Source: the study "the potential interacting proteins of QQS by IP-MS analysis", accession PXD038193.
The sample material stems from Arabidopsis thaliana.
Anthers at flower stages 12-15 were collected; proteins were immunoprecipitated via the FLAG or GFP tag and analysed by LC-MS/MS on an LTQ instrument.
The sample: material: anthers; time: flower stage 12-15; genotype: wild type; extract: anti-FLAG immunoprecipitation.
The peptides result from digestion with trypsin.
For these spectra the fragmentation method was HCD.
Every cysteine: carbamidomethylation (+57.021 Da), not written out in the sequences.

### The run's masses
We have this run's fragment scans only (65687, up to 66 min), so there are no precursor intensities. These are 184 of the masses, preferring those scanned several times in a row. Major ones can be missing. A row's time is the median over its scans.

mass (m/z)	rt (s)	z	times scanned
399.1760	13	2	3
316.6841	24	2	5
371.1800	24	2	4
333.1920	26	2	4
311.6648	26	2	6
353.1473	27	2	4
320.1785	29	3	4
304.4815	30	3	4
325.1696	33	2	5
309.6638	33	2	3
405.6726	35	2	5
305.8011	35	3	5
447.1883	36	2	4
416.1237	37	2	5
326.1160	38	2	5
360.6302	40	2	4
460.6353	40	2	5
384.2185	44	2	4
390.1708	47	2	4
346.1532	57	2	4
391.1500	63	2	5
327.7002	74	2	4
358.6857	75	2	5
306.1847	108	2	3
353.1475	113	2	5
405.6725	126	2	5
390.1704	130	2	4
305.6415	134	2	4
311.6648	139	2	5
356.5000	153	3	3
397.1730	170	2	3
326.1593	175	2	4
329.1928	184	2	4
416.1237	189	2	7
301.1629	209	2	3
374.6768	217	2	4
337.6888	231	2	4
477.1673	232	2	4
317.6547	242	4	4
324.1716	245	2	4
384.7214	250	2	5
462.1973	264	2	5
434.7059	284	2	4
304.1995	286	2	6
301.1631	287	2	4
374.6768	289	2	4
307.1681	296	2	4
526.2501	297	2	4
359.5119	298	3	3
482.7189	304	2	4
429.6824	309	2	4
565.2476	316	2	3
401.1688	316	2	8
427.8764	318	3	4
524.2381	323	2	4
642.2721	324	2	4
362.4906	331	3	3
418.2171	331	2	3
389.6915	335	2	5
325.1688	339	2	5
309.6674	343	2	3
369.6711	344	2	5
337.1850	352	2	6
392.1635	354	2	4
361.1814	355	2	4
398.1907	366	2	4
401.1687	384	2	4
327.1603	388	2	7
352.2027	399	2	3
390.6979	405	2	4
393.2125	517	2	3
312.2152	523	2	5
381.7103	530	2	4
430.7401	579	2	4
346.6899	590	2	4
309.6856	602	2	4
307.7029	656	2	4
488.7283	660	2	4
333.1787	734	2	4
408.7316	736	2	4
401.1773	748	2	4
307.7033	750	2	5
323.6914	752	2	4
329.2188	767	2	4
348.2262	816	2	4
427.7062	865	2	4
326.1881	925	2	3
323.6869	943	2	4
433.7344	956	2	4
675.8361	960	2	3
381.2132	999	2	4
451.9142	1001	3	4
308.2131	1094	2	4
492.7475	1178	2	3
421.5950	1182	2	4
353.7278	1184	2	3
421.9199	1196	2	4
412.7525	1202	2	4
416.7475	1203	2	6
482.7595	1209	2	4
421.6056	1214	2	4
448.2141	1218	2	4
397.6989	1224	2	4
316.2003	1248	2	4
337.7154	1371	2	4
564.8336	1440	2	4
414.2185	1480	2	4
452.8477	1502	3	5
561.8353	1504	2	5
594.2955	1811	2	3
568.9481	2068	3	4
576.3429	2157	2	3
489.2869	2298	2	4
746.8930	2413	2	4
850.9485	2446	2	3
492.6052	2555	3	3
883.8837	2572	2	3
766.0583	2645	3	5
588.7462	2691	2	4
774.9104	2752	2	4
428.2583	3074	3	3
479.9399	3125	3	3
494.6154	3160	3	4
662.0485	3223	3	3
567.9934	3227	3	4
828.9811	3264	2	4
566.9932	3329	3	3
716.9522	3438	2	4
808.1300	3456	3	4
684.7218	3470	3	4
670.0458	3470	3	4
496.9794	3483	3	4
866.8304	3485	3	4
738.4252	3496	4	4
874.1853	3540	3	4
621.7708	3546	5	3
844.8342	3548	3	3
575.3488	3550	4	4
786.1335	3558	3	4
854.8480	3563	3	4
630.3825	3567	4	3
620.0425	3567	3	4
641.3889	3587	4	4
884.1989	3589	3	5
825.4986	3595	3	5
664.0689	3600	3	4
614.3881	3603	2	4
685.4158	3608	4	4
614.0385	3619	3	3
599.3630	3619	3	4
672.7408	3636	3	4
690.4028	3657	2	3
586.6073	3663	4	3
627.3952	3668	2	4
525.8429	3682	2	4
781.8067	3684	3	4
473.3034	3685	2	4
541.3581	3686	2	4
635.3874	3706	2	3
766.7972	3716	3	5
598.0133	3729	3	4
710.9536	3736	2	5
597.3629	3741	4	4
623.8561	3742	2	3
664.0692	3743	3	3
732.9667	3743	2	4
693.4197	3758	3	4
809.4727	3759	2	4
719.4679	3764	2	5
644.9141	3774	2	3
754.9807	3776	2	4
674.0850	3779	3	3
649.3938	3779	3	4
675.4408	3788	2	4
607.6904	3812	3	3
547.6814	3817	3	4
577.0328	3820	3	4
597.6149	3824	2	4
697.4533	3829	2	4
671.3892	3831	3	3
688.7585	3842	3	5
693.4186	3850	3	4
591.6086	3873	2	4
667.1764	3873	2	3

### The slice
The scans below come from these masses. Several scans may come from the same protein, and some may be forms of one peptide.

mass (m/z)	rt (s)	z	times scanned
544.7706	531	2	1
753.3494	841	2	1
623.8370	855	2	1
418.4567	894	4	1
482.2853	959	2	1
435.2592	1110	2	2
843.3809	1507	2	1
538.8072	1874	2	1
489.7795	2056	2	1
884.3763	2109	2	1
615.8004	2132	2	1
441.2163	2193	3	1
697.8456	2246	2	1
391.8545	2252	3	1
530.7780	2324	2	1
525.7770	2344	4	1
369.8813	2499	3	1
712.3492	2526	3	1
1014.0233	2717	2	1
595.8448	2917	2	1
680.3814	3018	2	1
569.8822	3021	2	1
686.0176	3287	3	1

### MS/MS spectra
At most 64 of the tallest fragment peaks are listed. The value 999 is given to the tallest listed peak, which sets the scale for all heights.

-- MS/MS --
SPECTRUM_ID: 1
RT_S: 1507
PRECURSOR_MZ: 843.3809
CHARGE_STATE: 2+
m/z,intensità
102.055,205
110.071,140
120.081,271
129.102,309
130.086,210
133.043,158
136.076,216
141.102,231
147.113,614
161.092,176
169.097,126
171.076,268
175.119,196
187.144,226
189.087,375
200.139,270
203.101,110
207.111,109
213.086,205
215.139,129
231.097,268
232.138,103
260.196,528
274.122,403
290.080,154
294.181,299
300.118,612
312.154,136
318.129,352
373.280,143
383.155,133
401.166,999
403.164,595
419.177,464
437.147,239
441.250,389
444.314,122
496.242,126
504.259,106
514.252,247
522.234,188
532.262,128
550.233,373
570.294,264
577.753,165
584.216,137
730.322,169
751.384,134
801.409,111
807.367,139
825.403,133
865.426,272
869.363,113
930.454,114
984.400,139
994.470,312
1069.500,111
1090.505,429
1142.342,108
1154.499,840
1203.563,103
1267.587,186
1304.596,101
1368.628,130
Sequence: TSETICENCM(+15.99)AILK
Chance of being right: 0.99
From: Protein EXPORTIN 1A (XPO1, Q9SMV6) (or a close relative)
Labelled peaks: {"102.06": "imm(E)", "129.10": "y(1)-H2O", "130.09": "y(1)-NH3", "133.04": "imm(C(cam))", "147.11": "y(1)", "161.09": "a(2)", "171.08": "b(2)-H2O", "187.14": "internal TI-CO", "189.09": "b(2)", "203.10": "internal ET-CO", "213.09": "internal ET-H2O", "215.14": "internal TI", "231.10": "internal ET", "260.20": "y(2)", "274.12": "internal IC", "290.08": "internal CE", "300.12": "b(3)-H2O", "318.13": "b(3)", "373.28": "y(3)", "401.17": "b(4)-H2O", "403.16": "internal ICE", "419.18": "b(4)", "444.31": "y(4)", "514.25": "b(5)-H2O", "532.26": "b(5)", "577.75": "y(9)²⁺", "751.38": "y(6)", "865.43": "y(7)", "994.47": "y(8)", "1090.51": "y(9)-CH4SO", "1154.50": "y(9)", "1267.59": "y(10)", "1368.63": "y(11)"}

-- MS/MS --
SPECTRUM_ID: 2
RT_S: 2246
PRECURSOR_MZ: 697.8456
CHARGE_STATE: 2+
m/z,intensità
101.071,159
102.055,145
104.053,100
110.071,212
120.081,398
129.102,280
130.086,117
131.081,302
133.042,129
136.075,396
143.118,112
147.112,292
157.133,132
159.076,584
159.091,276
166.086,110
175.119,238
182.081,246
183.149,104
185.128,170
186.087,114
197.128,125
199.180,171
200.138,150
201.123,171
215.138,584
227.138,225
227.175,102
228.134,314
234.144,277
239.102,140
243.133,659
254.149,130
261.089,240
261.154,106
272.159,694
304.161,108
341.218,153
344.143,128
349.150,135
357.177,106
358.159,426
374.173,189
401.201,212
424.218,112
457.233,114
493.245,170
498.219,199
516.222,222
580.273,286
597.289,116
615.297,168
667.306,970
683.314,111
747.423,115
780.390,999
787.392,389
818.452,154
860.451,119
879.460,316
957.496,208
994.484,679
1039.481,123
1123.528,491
Sequence: SALEDVISSCVSK
Chance of being right: 0.99
From: Dolichol-phosphate mannosyltransferase subunit 1 (DPMS1, Q9LM93)
Labelled peaks: {"102.06": "imm(E)", "129.10": "y(1)-H2O", "130.09": "y(1)-NH3", "131.08": "a(2)", "133.04": "imm(C(cam))", "147.11": "y(1)", "157.13": "internal AL-CO", "159.08": "b(2)", "185.13": "internal AL", "201.12": "internal IS", "215.14": "internal LE-CO", "234.14": "y(2)", "243.13": "internal LE", "254.15": "b(3)-H2O", "272.16": "b(3)", "344.14": "internal EDV", "358.16": "internal LED", "401.20": "b(4)", "493.25": "y(4)", "498.22": "b(5)-H2O", "580.27": "y(5)", "597.29": "b(6)-H2O", "615.30": "b(6)", "667.31": "y(6)", "780.39": "y(7)", "879.46": "y(8)", "994.48": "y(9)", "1123.53": "y(10)"}

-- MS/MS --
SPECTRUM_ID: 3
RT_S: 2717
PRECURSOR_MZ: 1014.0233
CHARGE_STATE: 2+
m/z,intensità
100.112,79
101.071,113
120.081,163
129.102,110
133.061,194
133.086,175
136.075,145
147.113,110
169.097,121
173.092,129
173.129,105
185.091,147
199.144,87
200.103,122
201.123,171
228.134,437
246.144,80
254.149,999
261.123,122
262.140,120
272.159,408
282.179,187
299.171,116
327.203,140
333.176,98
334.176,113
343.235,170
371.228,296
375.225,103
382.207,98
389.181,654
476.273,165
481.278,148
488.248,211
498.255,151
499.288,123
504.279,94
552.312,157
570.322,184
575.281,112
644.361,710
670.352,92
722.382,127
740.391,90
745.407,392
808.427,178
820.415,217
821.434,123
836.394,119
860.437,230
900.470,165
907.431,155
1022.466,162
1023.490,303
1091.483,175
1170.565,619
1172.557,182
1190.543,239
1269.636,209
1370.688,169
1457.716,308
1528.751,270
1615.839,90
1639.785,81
Sequence: ATVVQASTVFYDTPATLDK
Chance of being right: 0.99
From: Bifunctional nitrilase/nitrile hydratase NIT4 (NIT4, P46011)
Labelled peaks: {"101.07": "imm(Q)", "120.08": "imm(F)", "129.10": "y(1)-H2O", "136.08": "imm(Y)", "147.11": "y(1)", "169.10": "internal PA", "173.09": "b(2)", "173.13": "internal TV-CO", "199.14": "internal VV", "200.10": "internal QA", "201.12": "internal TV", "228.13": "internal VQ", "254.15": "b(3)-H2O", "262.14": "y(2)", "272.16": "b(3)", "299.17": "internal VQA", "327.20": "internal VVQ", "343.24": "a(4)", "371.23": "b(4)", "375.23": "y(3)", "476.27": "y(4)", "481.28": "b(5)-H2O", "498.26": "internal PATLD", "499.29": "b(5)", "552.31": "b(6)-H2O", "570.32": "b(6)", "644.36": "y(6)", "740.39": "b(8)-H2O", "745.41": "y(7)", "860.44": "y(8)", "1023.49": "y(9)", "1170.57": "y(10)", "1269.64": "y(11)", "1370.69": "y(12)", "1457.72": "y(13)", "1528.75": "y(14)", "1639.79": "y(15)-NH3"}

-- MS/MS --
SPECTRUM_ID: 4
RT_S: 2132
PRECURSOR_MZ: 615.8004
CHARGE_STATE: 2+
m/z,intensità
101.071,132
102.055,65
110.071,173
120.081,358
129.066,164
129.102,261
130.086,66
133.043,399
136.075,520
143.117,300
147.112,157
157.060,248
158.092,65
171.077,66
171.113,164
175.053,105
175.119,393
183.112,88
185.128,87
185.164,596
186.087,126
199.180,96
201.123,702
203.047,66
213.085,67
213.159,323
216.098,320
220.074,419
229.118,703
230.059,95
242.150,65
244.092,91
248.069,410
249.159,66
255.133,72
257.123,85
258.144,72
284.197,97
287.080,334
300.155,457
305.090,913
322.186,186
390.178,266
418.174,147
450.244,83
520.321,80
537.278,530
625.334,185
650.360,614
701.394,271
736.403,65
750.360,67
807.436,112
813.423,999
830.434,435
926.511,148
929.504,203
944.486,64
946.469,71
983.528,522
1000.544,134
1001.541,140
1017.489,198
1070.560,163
Sequence: CSGLYLSQFR
Chance of being right: 0.99
From: Uncharacterized protein (AN1_LOCUS6532, A0A654EU67)
Labelled peaks: {"101.07": "imm(Q)", "120.08": "imm(F)", "133.04": "a(1)", "136.08": "imm(Y)", "143.12": "internal GL-CO", "158.09": "y(1)-NH3", "171.11": "internal GL", "175.12": "y(1)", "183.11": "internal LS-H2O", "201.12": "internal LS", "216.10": "internal SQ", "220.07": "a(2)", "230.06": "b(2)-H2O", "248.07": "b(2)", "258.14": "internal SGL", "287.08": "b(3)-H2O", "305.09": "b(3)", "322.19": "y(2)", "390.18": "a(4)", "418.17": "b(4)", "450.24": "y(3)", "537.28": "y(4)", "650.36": "y(5)", "813.42": "y(6)", "926.51": "y(7)", "983.53": "y(8)", "1070.56": "y(9)"}

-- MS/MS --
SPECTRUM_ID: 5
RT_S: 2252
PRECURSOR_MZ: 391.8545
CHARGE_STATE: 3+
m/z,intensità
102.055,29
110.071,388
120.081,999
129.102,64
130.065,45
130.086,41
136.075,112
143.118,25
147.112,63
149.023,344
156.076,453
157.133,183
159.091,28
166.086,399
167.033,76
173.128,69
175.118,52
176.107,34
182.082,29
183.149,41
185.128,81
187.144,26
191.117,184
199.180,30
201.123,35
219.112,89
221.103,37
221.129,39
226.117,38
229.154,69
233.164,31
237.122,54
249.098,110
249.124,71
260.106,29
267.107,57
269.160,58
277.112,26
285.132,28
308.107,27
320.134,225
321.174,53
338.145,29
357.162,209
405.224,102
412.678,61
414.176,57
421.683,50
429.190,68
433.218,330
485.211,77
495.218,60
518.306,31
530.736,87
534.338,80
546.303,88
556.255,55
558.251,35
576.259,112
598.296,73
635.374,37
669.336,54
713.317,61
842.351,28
Sequence: LAFEHFCIH
Chance of being right: 0.99
From: 3-ketoacyl-CoA synthase 6 (CUT1, Q9XF43) (or a close relative)
Labelled peaks: {"102.06": "imm(E)", "110.07": "imm(H)", "120.08": "imm(F)", "156.08": "y(1)", "157.13": "a(2)", "185.13": "b(2)", "191.12": "internal AF-CO", "219.11": "internal AF", "249.10": "internal EH-H2O", "267.11": "internal EH", "269.16": "y(2)", "285.13": "internal HF", "308.11": "internal FC", "357.16": "y(5)²⁺", "412.68": "y(6)-H2O²⁺", "414.18": "internal FEH", "421.68": "y(6)²⁺", "429.19": "y(3)", "485.21": "internal AFEH", "495.22": "y(7)²⁺", "530.74": "y(8)²⁺", "558.25": "y(4)-H2O", "576.26": "y(4)", "598.30": "b(5)", "713.32": "y(5)"}

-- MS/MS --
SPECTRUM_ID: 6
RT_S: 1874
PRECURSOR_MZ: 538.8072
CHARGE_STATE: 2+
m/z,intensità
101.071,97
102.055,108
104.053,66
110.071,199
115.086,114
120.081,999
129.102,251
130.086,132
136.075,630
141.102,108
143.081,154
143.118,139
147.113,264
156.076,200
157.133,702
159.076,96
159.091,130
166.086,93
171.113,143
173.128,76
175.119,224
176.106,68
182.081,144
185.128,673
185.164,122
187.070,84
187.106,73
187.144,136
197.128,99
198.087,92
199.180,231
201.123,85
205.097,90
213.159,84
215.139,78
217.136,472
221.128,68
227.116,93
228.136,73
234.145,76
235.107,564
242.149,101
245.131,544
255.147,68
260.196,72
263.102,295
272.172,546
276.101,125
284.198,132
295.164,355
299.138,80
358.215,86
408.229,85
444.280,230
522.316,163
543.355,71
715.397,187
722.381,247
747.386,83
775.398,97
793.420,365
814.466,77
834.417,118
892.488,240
Sequence: ALVASNLNFK
Chance of being right: 0.99
From: Glucan endo-1,3-beta-glucosidase 4 (At3g13560, Q94CD8)
Labelled peaks: {"120.08": "imm(F)", "129.10": "y(1)-H2O", "130.09": "y(1)-NH3", "147.11": "y(1)", "157.13": "a(2)", "185.13": "b(2)", "284.20": "b(3)", "722.38": "y(6)", "793.42": "y(7)", "892.49": "y(8)"}

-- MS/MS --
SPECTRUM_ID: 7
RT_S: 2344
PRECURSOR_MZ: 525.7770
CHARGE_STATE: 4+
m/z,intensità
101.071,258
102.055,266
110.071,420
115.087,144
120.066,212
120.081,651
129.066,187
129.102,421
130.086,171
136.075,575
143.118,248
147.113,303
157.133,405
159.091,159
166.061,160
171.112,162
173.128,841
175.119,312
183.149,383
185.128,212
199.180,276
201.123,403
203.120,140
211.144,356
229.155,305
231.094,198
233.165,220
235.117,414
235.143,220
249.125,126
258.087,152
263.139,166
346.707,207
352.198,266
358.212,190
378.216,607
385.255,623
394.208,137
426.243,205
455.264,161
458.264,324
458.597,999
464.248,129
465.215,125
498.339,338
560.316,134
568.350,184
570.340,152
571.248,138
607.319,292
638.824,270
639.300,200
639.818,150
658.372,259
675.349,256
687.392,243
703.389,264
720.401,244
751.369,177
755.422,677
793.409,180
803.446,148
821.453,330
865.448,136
Sequence: PLFPIAGQPMVHHPISACK
Chance of being right: 0.90
From: Uncharacterized protein (AN1_LOCUS6532, A0A654EU67)
Labelled peaks: {"101.07": "imm(Q)", "110.07": "imm(H)", "120.08": "imm(F)", "129.10": "y(1)-H2O", "130.09": "y(1)-NH3", "147.11": "y(1)", "183.15": "a(2)", "211.14": "b(2)", "358.21": "b(3)", "455.26": "b(4)", "465.22": "y(4)", "568.35": "b(5)", "638.82": "y(11)²⁺", "675.35": "y(6)"}

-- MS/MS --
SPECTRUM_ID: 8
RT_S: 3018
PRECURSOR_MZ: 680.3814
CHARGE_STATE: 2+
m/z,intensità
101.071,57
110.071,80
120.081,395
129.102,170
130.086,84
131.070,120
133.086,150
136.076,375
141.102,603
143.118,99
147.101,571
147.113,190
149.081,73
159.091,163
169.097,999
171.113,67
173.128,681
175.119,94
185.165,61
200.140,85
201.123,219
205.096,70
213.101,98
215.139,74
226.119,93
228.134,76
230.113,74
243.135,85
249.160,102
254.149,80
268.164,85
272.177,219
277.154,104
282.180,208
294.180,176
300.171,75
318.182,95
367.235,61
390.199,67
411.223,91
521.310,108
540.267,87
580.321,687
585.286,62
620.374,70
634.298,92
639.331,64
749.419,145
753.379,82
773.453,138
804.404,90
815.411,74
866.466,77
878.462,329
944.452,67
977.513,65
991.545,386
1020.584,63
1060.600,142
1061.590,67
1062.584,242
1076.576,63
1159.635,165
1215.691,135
Sequence: SIPAIEEVNIFK
Chance of being right: 0.99
From: Nascent polypeptide-associated complex subunit beta (AT9943_LOCUS1548, A0A7G2DUG9) (or a close relative)
Labelled peaks: {"120.08": "imm(F)", "129.10": "y(1)-H2O", "130.09": "y(1)-NH3", "147.11": "y(1)", "173.13": "a(2)", "201.12": "b(2)", "277.15": "y(2)-NH3", "282.18": "internal IPA", "294.18": "y(2)", "411.22": "internal PAIE", "521.31": "y(4)", "540.27": "internal PAIEE", "580.32": "y(10)²⁺", "620.37": "y(5)", "639.33": "internal PAIEEV", "749.42": "y(6)", "878.46": "y(7)", "991.55": "y(8)", "1062.58": "y(9)", "1159.64": "y(10)"}

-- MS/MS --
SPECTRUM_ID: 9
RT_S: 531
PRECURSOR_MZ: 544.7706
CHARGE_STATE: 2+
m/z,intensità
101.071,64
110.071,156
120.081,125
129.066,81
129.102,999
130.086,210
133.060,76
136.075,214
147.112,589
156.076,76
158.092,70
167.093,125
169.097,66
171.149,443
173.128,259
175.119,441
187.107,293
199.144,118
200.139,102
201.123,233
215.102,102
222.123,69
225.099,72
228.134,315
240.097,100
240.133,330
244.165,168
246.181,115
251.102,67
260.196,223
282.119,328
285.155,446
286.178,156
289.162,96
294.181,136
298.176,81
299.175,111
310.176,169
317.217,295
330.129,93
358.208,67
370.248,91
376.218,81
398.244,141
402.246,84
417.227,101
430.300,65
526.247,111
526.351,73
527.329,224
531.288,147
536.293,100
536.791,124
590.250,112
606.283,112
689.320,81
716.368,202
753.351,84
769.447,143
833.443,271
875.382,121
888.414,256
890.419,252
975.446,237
Sequence: LSGDGQEINR
Chance of being right: 0.99
From: Oleoyl-acyl carrier protein thioesterase 1, chloroplastic (FATA, Q42561)
Labelled peaks: {"101.07": "imm(Q)", "158.09": "y(1)-NH3", "173.13": "a(2)", "175.12": "y(1)", "201.12": "b(2)", "240.13": "b(3)-H2O", "289.16": "y(2)", "402.25": "y(3)", "531.29": "y(4)", "716.37": "y(6)", "888.41": "y(8)", "975.45": "y(9)"}

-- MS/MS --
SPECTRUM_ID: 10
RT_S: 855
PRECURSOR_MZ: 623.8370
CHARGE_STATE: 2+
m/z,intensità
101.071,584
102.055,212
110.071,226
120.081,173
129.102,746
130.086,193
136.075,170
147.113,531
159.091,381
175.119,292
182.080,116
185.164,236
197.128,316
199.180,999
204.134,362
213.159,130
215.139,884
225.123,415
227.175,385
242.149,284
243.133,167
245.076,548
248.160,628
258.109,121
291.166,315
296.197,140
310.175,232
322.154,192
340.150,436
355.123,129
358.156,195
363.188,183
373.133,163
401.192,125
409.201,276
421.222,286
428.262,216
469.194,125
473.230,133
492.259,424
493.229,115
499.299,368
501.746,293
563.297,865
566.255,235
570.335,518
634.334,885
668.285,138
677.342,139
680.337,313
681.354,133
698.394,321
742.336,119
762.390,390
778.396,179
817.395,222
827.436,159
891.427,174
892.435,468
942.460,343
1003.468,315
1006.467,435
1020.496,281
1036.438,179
Sequence: ILQNTNSLDTK
Chance of being right: 0.99
From: Protein EXPORTIN 1A (XPO1, Q9SMV6)
Labelled peaks: {"101.07": "imm(Q)", "129.10": "y(1)-H2O", "130.09": "y(1)-NH3", "147.11": "y(1)", "199.18": "a(2)", "227.18": "b(2)", "248.16": "y(2)", "363.19": "y(3)", "501.75": "y(9)-H2O²⁺", "563.30": "y(5)", "677.34": "y(6)", "778.40": "y(7)", "892.44": "y(8)", "1003.47": "y(9)-NH3", "1020.50": "y(9)"}

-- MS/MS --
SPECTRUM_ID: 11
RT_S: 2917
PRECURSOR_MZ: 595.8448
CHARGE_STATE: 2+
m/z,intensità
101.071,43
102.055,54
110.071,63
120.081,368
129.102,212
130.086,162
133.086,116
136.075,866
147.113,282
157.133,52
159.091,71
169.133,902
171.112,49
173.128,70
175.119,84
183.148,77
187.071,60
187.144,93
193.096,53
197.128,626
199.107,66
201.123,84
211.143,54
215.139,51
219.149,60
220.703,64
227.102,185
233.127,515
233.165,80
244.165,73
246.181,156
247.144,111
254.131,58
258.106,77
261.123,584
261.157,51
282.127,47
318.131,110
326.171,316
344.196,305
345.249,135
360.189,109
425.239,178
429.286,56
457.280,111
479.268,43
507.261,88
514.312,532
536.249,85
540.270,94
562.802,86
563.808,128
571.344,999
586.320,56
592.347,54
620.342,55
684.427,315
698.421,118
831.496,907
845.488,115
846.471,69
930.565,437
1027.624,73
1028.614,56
Sequence: YPVFIPEVVK
Chance of being right: 0.99
From: 3-ketoacyl-CoA synthase 6 (CUT1, Q9XF43) (or a close relative)
Labelled peaks: {"102.06": "imm(E)", "120.08": "imm(F)", "129.10": "y(1)-H2O", "130.09": "y(1)-NH3", "136.08": "imm(Y)", "147.11": "y(1)", "169.13": "internal PV-CO", "183.15": "internal IP-CO", "197.13": "internal PV", "199.11": "internal PE-CO", "211.14": "internal IP", "219.15": "internal VF-CO", "227.10": "internal PE", "233.13": "a(2)", "233.17": "internal FI-CO", "246.18": "y(2)", "247.14": "internal VF", "261.12": "b(2)", "261.16": "internal FI", "326.17": "internal PEV", "344.20": "internal PVF", "345.25": "y(3)", "360.19": "b(3)", "425.24": "internal PEVV", "457.28": "internal PVFI", "479.27": "a(4)", "507.26": "b(4)", "514.31": "y(9)²⁺", "571.34": "y(5)", "592.35": "a(5)", "620.34": "b(5)", "684.43": "y(6)", "831.50": "y(7)", "930.57": "y(8)", "1027.62": "y(9)"}

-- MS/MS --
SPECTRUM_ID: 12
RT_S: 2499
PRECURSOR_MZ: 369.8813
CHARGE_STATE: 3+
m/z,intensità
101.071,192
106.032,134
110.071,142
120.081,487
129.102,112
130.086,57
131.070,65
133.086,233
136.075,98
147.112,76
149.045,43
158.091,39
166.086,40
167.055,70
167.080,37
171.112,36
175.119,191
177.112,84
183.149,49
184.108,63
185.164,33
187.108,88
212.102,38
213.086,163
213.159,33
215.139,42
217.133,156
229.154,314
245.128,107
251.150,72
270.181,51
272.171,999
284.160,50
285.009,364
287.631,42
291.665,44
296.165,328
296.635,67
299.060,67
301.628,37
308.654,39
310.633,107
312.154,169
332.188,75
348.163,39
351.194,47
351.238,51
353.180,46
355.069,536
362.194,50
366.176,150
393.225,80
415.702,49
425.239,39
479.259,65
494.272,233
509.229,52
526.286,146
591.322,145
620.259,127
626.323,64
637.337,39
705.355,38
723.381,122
Sequence: LPFLHLDPR
Chance of being right: 0.80
Other possibilities: something else 0.20
From: Nuclear pore complex protein NUP93A (NUP93A, O22224) (or a close relative), if the peptide is right
Labelled peaks: {"110.07": "imm(H)", "120.08": "imm(F)", "158.09": "y(1)-NH3", "175.12": "y(1)", "183.15": "a(2)", "272.17": "y(2)", "332.19": "y(8)³⁺", "366.18": "internal HLD", "479.26": "internal LHLD", "637.34": "y(5)", "723.38": "internal PFLHLD"}

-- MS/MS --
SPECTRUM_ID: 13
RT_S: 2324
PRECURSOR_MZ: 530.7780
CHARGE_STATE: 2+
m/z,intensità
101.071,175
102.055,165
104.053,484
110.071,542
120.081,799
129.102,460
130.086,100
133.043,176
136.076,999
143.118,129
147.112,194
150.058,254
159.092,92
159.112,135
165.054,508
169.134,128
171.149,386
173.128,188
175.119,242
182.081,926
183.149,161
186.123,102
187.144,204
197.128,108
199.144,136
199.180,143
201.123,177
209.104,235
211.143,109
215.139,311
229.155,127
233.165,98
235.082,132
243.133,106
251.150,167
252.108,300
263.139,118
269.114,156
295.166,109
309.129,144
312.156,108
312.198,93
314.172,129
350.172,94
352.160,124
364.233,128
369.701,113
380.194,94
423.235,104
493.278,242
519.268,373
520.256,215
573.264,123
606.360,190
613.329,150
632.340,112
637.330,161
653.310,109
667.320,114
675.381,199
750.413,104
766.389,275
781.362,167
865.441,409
Sequence: LIHELCLY
Chance of being right: 0.98
From: Protein EXPORTIN 1A (XPO1, Q9SMV6) (or a close relative)
Labelled peaks: {"102.06": "imm(E)", "110.07": "imm(H)", "133.04": "imm(C(cam))", "136.08": "imm(Y)", "182.08": "y(1)", "199.18": "a(2)", "295.17": "y(2)", "364.23": "b(3)", "380.19": "internal IHE", "493.28": "b(4)", "606.36": "b(5)", "766.39": "b(6)"}

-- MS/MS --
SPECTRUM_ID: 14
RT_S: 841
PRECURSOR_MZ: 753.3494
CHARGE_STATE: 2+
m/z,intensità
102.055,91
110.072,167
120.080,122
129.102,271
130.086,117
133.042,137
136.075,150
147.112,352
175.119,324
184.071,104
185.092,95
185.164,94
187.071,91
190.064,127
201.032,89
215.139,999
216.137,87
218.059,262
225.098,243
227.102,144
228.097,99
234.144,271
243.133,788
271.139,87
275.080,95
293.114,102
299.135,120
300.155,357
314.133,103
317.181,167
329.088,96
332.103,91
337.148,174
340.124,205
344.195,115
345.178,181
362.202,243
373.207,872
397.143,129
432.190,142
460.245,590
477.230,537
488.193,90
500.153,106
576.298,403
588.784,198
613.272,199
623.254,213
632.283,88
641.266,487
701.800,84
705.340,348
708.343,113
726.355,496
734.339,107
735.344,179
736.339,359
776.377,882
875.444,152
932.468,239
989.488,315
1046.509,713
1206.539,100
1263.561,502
Sequence: LEGCGGGVAEVDQSK
Chance of being right: 0.99
From: Conserved oligomeric Golgi complex subunit 1 (COG1, Q9FFF3)
Labelled peaks: {"102.06": "imm(E)", "129.10": "y(1)-H2O", "130.09": "y(1)-NH3", "133.04": "imm(C(cam))", "147.11": "y(1)", "187.07": "internal EG", "190.06": "internal GC-CO", "215.14": "a(2)", "218.06": "internal GC", "234.14": "y(2)", "243.13": "b(2)", "271.14": "internal GGGV", "275.08": "internal GCG", "300.16": "b(3)", "332.10": "internal GCGG", "344.20": "y(3)-H2O", "345.18": "y(3)-NH3", "362.20": "y(3)", "477.23": "y(4)", "576.30": "y(5)", "632.28": "y(13)²⁺", "705.34": "y(6)", "776.38": "y(7)", "875.44": "y(8)", "932.47": "y(9)", "989.49": "y(10)", "1046.51": "y(11)", "1206.54": "y(12)", "1263.56": "y(13)"}

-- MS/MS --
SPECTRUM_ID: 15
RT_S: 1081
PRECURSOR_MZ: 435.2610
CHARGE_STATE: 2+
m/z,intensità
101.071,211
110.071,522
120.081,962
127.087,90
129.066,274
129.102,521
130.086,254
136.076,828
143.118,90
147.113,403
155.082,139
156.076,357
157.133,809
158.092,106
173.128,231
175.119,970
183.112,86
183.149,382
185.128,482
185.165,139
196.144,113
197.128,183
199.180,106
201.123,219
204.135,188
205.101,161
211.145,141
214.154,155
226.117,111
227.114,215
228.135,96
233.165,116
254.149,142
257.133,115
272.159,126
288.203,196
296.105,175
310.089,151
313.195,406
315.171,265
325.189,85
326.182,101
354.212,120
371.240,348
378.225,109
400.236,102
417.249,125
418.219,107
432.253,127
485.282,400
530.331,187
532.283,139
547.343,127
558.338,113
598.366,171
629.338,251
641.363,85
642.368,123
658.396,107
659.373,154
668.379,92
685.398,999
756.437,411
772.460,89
Sequence: LASLNPVR
Chance of being right: 0.90
From: Conserved oligomeric Golgi complex subunit 1 (COG1, Q9FFF3)
Labelled peaks: {"157.13": "a(2)", "158.09": "y(1)-NH3", "175.12": "y(1)", "185.13": "b(2)", "254.15": "b(3)-H2O", "272.16": "b(3)", "325.19": "internal LNP", "354.21": "y(3)-NH3", "371.24": "y(3)", "485.28": "y(4)", "598.37": "y(5)", "685.40": "y(6)", "756.44": "y(7)"}

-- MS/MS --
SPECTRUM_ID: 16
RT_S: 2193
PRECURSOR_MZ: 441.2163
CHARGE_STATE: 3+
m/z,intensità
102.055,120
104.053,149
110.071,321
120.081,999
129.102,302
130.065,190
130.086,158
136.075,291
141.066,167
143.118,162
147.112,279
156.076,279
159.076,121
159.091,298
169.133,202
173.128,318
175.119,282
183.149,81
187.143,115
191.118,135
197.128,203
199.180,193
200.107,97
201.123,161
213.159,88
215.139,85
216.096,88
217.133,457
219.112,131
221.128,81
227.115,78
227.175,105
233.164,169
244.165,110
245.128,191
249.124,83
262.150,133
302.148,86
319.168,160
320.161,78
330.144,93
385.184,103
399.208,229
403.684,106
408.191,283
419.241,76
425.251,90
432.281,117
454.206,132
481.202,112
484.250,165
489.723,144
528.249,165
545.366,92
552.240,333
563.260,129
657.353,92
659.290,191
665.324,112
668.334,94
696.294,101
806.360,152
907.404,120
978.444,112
Sequence: VPFATFMEHSR
Chance of being right: 0.99
From: 3-ketoacyl-CoA synthase 6 (CUT1, Q9XF43)
Labelled peaks: {"102.06": "imm(E)", "104.05": "imm(M)", "110.07": "imm(H)", "120.08": "imm(F)", "169.13": "a(2)", "175.12": "y(1)", "197.13": "b(2)", "200.11": "y(3)²⁺", "245.13": "y(2)-NH3", "262.15": "y(2)", "302.15": "internal FAT-H2O", "320.16": "internal FAT", "330.14": "y(5)²⁺", "399.21": "y(3)", "403.68": "y(6)²⁺", "408.19": "y(10)³⁺", "454.21": "y(7)²⁺", "489.72": "y(8)²⁺", "528.25": "y(4)", "563.26": "y(9)²⁺", "659.29": "y(5)", "806.36": "y(6)", "907.40": "y(7)", "978.44": "y(8)"}

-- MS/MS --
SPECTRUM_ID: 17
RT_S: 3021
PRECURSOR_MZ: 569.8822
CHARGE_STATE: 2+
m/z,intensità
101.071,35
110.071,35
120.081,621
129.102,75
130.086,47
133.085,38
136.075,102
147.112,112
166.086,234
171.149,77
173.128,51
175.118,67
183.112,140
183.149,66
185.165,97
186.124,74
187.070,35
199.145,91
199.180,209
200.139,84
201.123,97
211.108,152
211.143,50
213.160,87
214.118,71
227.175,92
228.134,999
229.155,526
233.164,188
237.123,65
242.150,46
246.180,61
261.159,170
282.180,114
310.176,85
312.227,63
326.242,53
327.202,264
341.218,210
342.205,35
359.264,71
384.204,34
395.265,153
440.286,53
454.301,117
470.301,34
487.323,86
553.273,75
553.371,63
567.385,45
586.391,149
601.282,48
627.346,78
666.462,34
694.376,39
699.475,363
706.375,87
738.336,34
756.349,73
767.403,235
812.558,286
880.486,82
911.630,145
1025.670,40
Sequence: LNVILVQIVK
Chance of being right: 0.99
From: Protein EXPORTIN 1A (XPO1, Q9SMV6)
Labelled peaks: {"101.07": "imm(Q)", "129.10": "y(1)-H2O", "130.09": "y(1)-NH3", "147.11": "y(1)", "185.17": "internal VI-CO", "186.12": "internal NV-CO", "199.18": "internal IL-CO", "200.14": "a(2)", "211.11": "b(2)-NH3", "213.16": "internal VI", "214.12": "internal NV", "227.18": "internal IL", "228.13": "b(2)", "229.16": "y(2)-NH3", "242.15": "internal QI", "246.18": "y(2)", "310.18": "b(3)-NH3", "326.24": "internal VIL", "327.20": "b(3)", "341.22": "internal LVQ", "359.26": "y(3)", "440.29": "b(4)", "454.30": "internal ILVQ", "470.30": "y(4)-NH3", "487.32": "y(4)", "553.37": "b(5)", "586.39": "y(5)", "699.48": "y(6)", "812.56": "y(7)", "911.63": "y(8)", "1025.67": "y(9)"}

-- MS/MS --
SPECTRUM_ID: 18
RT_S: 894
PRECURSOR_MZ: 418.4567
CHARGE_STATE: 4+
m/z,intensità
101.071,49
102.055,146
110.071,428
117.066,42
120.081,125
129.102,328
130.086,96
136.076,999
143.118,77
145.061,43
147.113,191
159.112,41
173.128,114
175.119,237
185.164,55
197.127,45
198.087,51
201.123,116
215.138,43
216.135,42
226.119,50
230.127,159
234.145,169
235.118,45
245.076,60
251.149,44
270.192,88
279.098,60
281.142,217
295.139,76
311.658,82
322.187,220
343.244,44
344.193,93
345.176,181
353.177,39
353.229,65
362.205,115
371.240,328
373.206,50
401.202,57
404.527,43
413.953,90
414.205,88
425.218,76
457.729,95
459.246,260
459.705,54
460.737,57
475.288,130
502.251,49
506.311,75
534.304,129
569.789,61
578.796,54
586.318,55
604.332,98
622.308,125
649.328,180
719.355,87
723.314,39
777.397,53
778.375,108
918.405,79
Sequence: EDKPHGSAGGLYHFR
Chance of being right: 0.99
From: Uncharacterized protein (AN1_LOCUS6532, A0A654EU67)
Labelled peaks: {"102.06": "a(1)", "110.07": "imm(H)", "117.07": "internal GS-CO", "120.08": "imm(F)", "136.08": "imm(Y)", "145.06": "internal GS", "175.12": "y(1)", "230.13": "y(3)²⁺", "235.12": "internal PH", "245.08": "b(2)", "295.14": "b(5)-H2O²⁺", "311.66": "y(4)²⁺", "322.19": "y(2)", "345.18": "a(3)", "401.20": "y(11)³⁺", "413.95": "parent-H2O⁴⁺", "414.21": "parent-NH3⁴⁺", "425.22": "y(7)²⁺", "459.25": "y(3)", "459.71": "b(10)-H2O²⁺", "460.74": "y(8)²⁺", "622.31": "y(4)", "918.41": "b(10)-H2O"}
Probably mixed in: RLTYDEIQSK (3+), giving y(1) 147.11, y(2) 234.15, b(2) 270.19, y(3) 362.21, b(3) 371.24, y(4) 475.29, b(4) 534.30, y(5) 604.33, b(5) 649.33, y(6) 719.36, b(6) 778.38

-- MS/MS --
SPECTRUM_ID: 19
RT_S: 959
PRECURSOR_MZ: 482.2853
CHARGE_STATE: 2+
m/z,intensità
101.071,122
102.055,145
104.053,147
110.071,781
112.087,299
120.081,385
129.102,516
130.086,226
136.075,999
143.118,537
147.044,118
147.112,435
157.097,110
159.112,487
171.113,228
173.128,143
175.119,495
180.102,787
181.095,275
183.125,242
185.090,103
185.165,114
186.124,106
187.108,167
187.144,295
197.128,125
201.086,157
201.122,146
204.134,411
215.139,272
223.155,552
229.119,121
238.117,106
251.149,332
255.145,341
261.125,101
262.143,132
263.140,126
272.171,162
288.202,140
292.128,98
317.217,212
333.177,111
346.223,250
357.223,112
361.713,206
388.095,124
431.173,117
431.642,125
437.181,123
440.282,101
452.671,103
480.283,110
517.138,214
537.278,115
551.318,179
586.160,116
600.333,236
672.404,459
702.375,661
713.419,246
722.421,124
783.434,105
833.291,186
Sequence: HILPAVADK
Chance of being right: 0.99
From: AFG1-like ATPase family protein (At2g25530, Q9SKJ6)
Labelled peaks: {"110.07": "imm(H)", "129.10": "y(1)-H2O", "130.09": "y(1)-NH3", "147.11": "y(1)", "223.16": "a(2)", "251.15": "b(2)", "262.14": "y(2)", "333.18": "y(3)", "346.22": "b(3)-H2O", "600.33": "y(6)", "713.42": "y(7)"}

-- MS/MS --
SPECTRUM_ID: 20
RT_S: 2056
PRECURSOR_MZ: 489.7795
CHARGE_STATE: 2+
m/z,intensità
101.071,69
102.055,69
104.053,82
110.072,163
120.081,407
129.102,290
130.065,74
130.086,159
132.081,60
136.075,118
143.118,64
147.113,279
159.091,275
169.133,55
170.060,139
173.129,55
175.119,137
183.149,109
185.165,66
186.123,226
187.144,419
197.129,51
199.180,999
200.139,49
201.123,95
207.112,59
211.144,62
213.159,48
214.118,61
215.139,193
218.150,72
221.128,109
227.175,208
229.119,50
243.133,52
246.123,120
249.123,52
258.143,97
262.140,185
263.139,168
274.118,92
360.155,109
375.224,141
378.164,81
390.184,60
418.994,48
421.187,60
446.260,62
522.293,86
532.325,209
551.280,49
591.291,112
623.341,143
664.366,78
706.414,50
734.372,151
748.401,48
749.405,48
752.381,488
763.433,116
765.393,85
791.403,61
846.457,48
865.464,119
Sequence: LIETFLDK
Chance of being right: 0.99
From: Protein EXPORTIN 1A (XPO1, Q9SMV6) (or a close relative)
Labelled peaks: {"102.06": "imm(E)", "120.08": "imm(F)", "129.10": "y(1)-H2O", "130.09": "y(1)-NH3", "147.11": "y(1)", "199.18": "a(2)", "227.18": "b(2)", "262.14": "y(2)", "360.16": "internal ETF-H2O", "375.22": "y(3)", "378.16": "internal ETF", "522.29": "y(4)", "623.34": "y(5)", "734.37": "y(6)-H2O", "752.38": "y(6)", "865.46": "y(7)"}

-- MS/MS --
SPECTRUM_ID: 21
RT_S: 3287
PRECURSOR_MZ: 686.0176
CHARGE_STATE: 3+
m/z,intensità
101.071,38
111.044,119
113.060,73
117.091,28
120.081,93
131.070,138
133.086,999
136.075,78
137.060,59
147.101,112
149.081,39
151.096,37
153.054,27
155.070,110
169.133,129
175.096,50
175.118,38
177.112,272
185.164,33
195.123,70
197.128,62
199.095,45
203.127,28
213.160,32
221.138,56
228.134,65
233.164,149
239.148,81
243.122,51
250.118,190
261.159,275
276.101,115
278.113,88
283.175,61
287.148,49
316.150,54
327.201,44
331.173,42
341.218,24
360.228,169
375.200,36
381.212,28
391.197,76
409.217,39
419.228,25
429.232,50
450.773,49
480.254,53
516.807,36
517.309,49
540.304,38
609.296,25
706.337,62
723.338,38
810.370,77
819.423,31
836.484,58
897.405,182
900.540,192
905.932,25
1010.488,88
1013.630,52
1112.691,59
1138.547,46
Sequence: NYISEVIVQLSSNEASFR
Chance of being right: 0.99
From: Protein EXPORTIN 1A (XPO1, Q9SMV6)
Labelled peaks: {"101.07": "imm(Q)", "120.08": "imm(F)", "136.08": "imm(Y)", "175.12": "y(1)", "250.12": "a(2)", "278.11": "b(2)", "316.15": "internal SEV", "341.22": "internal IVQ", "391.20": "b(3)", "409.22": "y(3)", "429.23": "internal ISEV", "480.25": "y(4)", "609.30": "y(5)", "706.34": "b(6)", "723.34": "y(6)", "810.37": "y(7)", "819.42": "b(7)", "897.41": "y(8)", "1010.49": "y(9)", "1138.55": "y(10)"}

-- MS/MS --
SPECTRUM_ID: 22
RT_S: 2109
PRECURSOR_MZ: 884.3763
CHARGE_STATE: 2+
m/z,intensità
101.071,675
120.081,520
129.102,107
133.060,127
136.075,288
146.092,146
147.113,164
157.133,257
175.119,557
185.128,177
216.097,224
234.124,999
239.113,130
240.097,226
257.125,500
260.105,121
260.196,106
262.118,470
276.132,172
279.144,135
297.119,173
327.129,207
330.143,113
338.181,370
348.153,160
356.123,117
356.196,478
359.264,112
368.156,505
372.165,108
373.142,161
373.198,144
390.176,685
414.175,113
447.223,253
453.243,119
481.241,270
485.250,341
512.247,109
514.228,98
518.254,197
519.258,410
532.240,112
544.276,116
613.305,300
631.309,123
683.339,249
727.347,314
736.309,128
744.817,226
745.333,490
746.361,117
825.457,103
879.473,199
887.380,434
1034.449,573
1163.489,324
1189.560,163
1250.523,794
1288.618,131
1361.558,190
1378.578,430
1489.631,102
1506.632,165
Sequence: NFQQSEFCNQFYR
Chance of being right: 0.99
From: Protein EXPORTIN 1A (XPO1, Q9SMV6)
Labelled peaks: {"101.07": "imm(Q)", "120.08": "imm(F)", "136.08": "imm(Y)", "175.12": "y(1)", "216.10": "internal QS", "234.12": "a(2)", "257.13": "internal QQ", "262.12": "b(2)", "276.13": "internal FQ", "338.18": "y(2)", "372.17": "b(3)-H2O", "390.18": "b(3)", "485.25": "y(3)", "613.31": "y(4)", "727.35": "y(5)", "744.82": "y(11)-H2O²⁺", "887.38": "y(6)", "1034.45": "y(7)", "1163.49": "y(8)", "1250.52": "y(9)", "1361.56": "y(10)-NH3", "1378.58": "y(10)", "1506.63": "y(11)"}

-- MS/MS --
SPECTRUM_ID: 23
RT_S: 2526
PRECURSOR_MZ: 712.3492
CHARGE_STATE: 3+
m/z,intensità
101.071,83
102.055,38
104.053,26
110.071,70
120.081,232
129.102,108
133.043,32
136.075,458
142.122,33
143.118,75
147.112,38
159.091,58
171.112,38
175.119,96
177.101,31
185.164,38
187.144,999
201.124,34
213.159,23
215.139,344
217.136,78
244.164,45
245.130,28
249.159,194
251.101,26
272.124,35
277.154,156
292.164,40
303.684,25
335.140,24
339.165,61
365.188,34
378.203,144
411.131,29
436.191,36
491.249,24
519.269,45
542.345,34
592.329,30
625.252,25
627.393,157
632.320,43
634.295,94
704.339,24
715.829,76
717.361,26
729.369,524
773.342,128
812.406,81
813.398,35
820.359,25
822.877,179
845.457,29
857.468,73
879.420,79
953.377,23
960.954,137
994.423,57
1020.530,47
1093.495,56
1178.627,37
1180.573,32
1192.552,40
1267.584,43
Sequence: TIYLVDYSCYKPPVTCR
Chance of being right: 0.99
From: 3-ketoacyl-CoA synthase 6 (CUT1, Q9XF43)
Labelled peaks: {"133.04": "imm(C(cam))", "136.08": "imm(Y)", "175.12": "y(1)", "185.16": "internal LV-CO", "187.14": "a(2)", "201.12": "internal VT", "213.16": "internal LV", "215.14": "b(2)", "249.16": "internal IY-CO", "251.10": "internal YS", "277.15": "internal IY", "292.16": "internal YK", "365.19": "y(6)²⁺", "378.20": "b(3)", "411.13": "internal YSC", "436.19": "y(3)", "491.25": "internal YLVD", "632.32": "y(5)", "634.30": "y(10)²⁺", "715.83": "y(11)²⁺", "729.37": "y(6)", "773.34": "y(12)²⁺", "822.88": "y(13)²⁺", "857.47": "y(7)", "879.42": "y(14)²⁺", "960.95": "y(15)²⁺", "1020.53": "y(8)", "1180.57": "y(9)", "1267.58": "y(10)"}
Probably mixed in: GAHLGGVYGLGFADDSHVVSSGEDACIR (4+), giving y(4) 519.27, b(9) 812.41, y(7) 820.36, y(9) 994.42, y(10) 1093.50, y(11) 1192.55

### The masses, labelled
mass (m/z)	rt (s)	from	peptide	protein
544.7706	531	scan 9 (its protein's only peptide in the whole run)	LSGDGQEINR	FATA (rests on one peptide)
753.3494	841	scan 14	LEGCGGGVAEVDQSK	COG1
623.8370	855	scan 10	ILQNTNSLDTK	XPO1
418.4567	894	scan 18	EDKPHGSAGGLYHFR	Uncharacterized protein (A0A654EU67)
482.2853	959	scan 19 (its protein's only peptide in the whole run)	HILPAVADK	AFG1-like ATPase family protein (Q9SKJ6) (rests on one peptide)
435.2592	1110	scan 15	LASLNPVR	COG1
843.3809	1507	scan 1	TSETICENCM(+15.99)AILK	XPO1 (or a close relative)
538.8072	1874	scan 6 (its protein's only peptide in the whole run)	ALVASNLNFK	At3g13560 (rests on one peptide)
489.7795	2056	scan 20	LIETFLDK	XPO1 (or a close relative)
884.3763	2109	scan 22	NFQQSEFCNQFYR	XPO1
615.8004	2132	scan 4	CSGLYLSQFR	Uncharacterized protein (A0A654EU67)
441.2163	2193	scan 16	VPFATFMEHSR	CUT1
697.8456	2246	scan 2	SALEDVISSCVSK	DPMS1
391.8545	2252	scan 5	LAFEHFCIH	CUT1 (or a close relative)
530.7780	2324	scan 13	LIHELCLY	XPO1 (or a close relative)
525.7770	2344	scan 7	PLFPIAGQPMVHHPISACK	Uncharacterized protein (A0A654EU67)
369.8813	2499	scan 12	LPFLHLDPR (uncertain)	NUP93A (or a close relative), if the peptide is right
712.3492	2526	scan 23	TIYLVDYSCYKPPVTCR	CUT1
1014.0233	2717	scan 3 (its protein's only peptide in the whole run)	ATVVQASTVFYDTPATLDK	NIT4 (rests on one peptide)
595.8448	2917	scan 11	YPVFIPEVVK	CUT1 (or a close relative)
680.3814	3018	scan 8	SIPAIEEVNIFK	Nascent polypeptide-associated complex subunit beta (A0A7G2DUG9) (or a close relative)
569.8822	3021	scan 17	LNVILVQIVK	XPO1
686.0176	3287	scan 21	NYISEVIVQLSSNEASFR	XPO1

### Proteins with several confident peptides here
- Scans 1, 10, 13, 17, 20, 21 and 22: 7 peptides of Protein EXPORTIN 1A (XPO1, Q9SMV6). These scans cover residues 57-67, 95-112, 121-130, 150-163, 195-202, 761-768 and 906-918 of its 1075 residues. 3 of the peptides could also come from a close relative.
- Scans 4, 7 and 18: 3 peptides of Uncharacterized protein (AN1_LOCUS6532, A0A654EU67). These scans cover residues 34-52, 91-105 and 270-279 of its 415 residues.
- Scans 5, 11, 16 and 23: 4 peptides of 3-ketoacyl-CoA synthase 6 (CUT1, Q9XF43). These scans cover residues 88-115, 384-392 and 487-496 of its 497 residues. 2 of the peptides could also come from a close relative.
- Scans 14 and 15: 2 peptides of Conserved oligomeric Golgi complex subunit 1 (COG1, Q9FFF3). These scans cover residues 111-118 and 167-181 of its 1068 residues.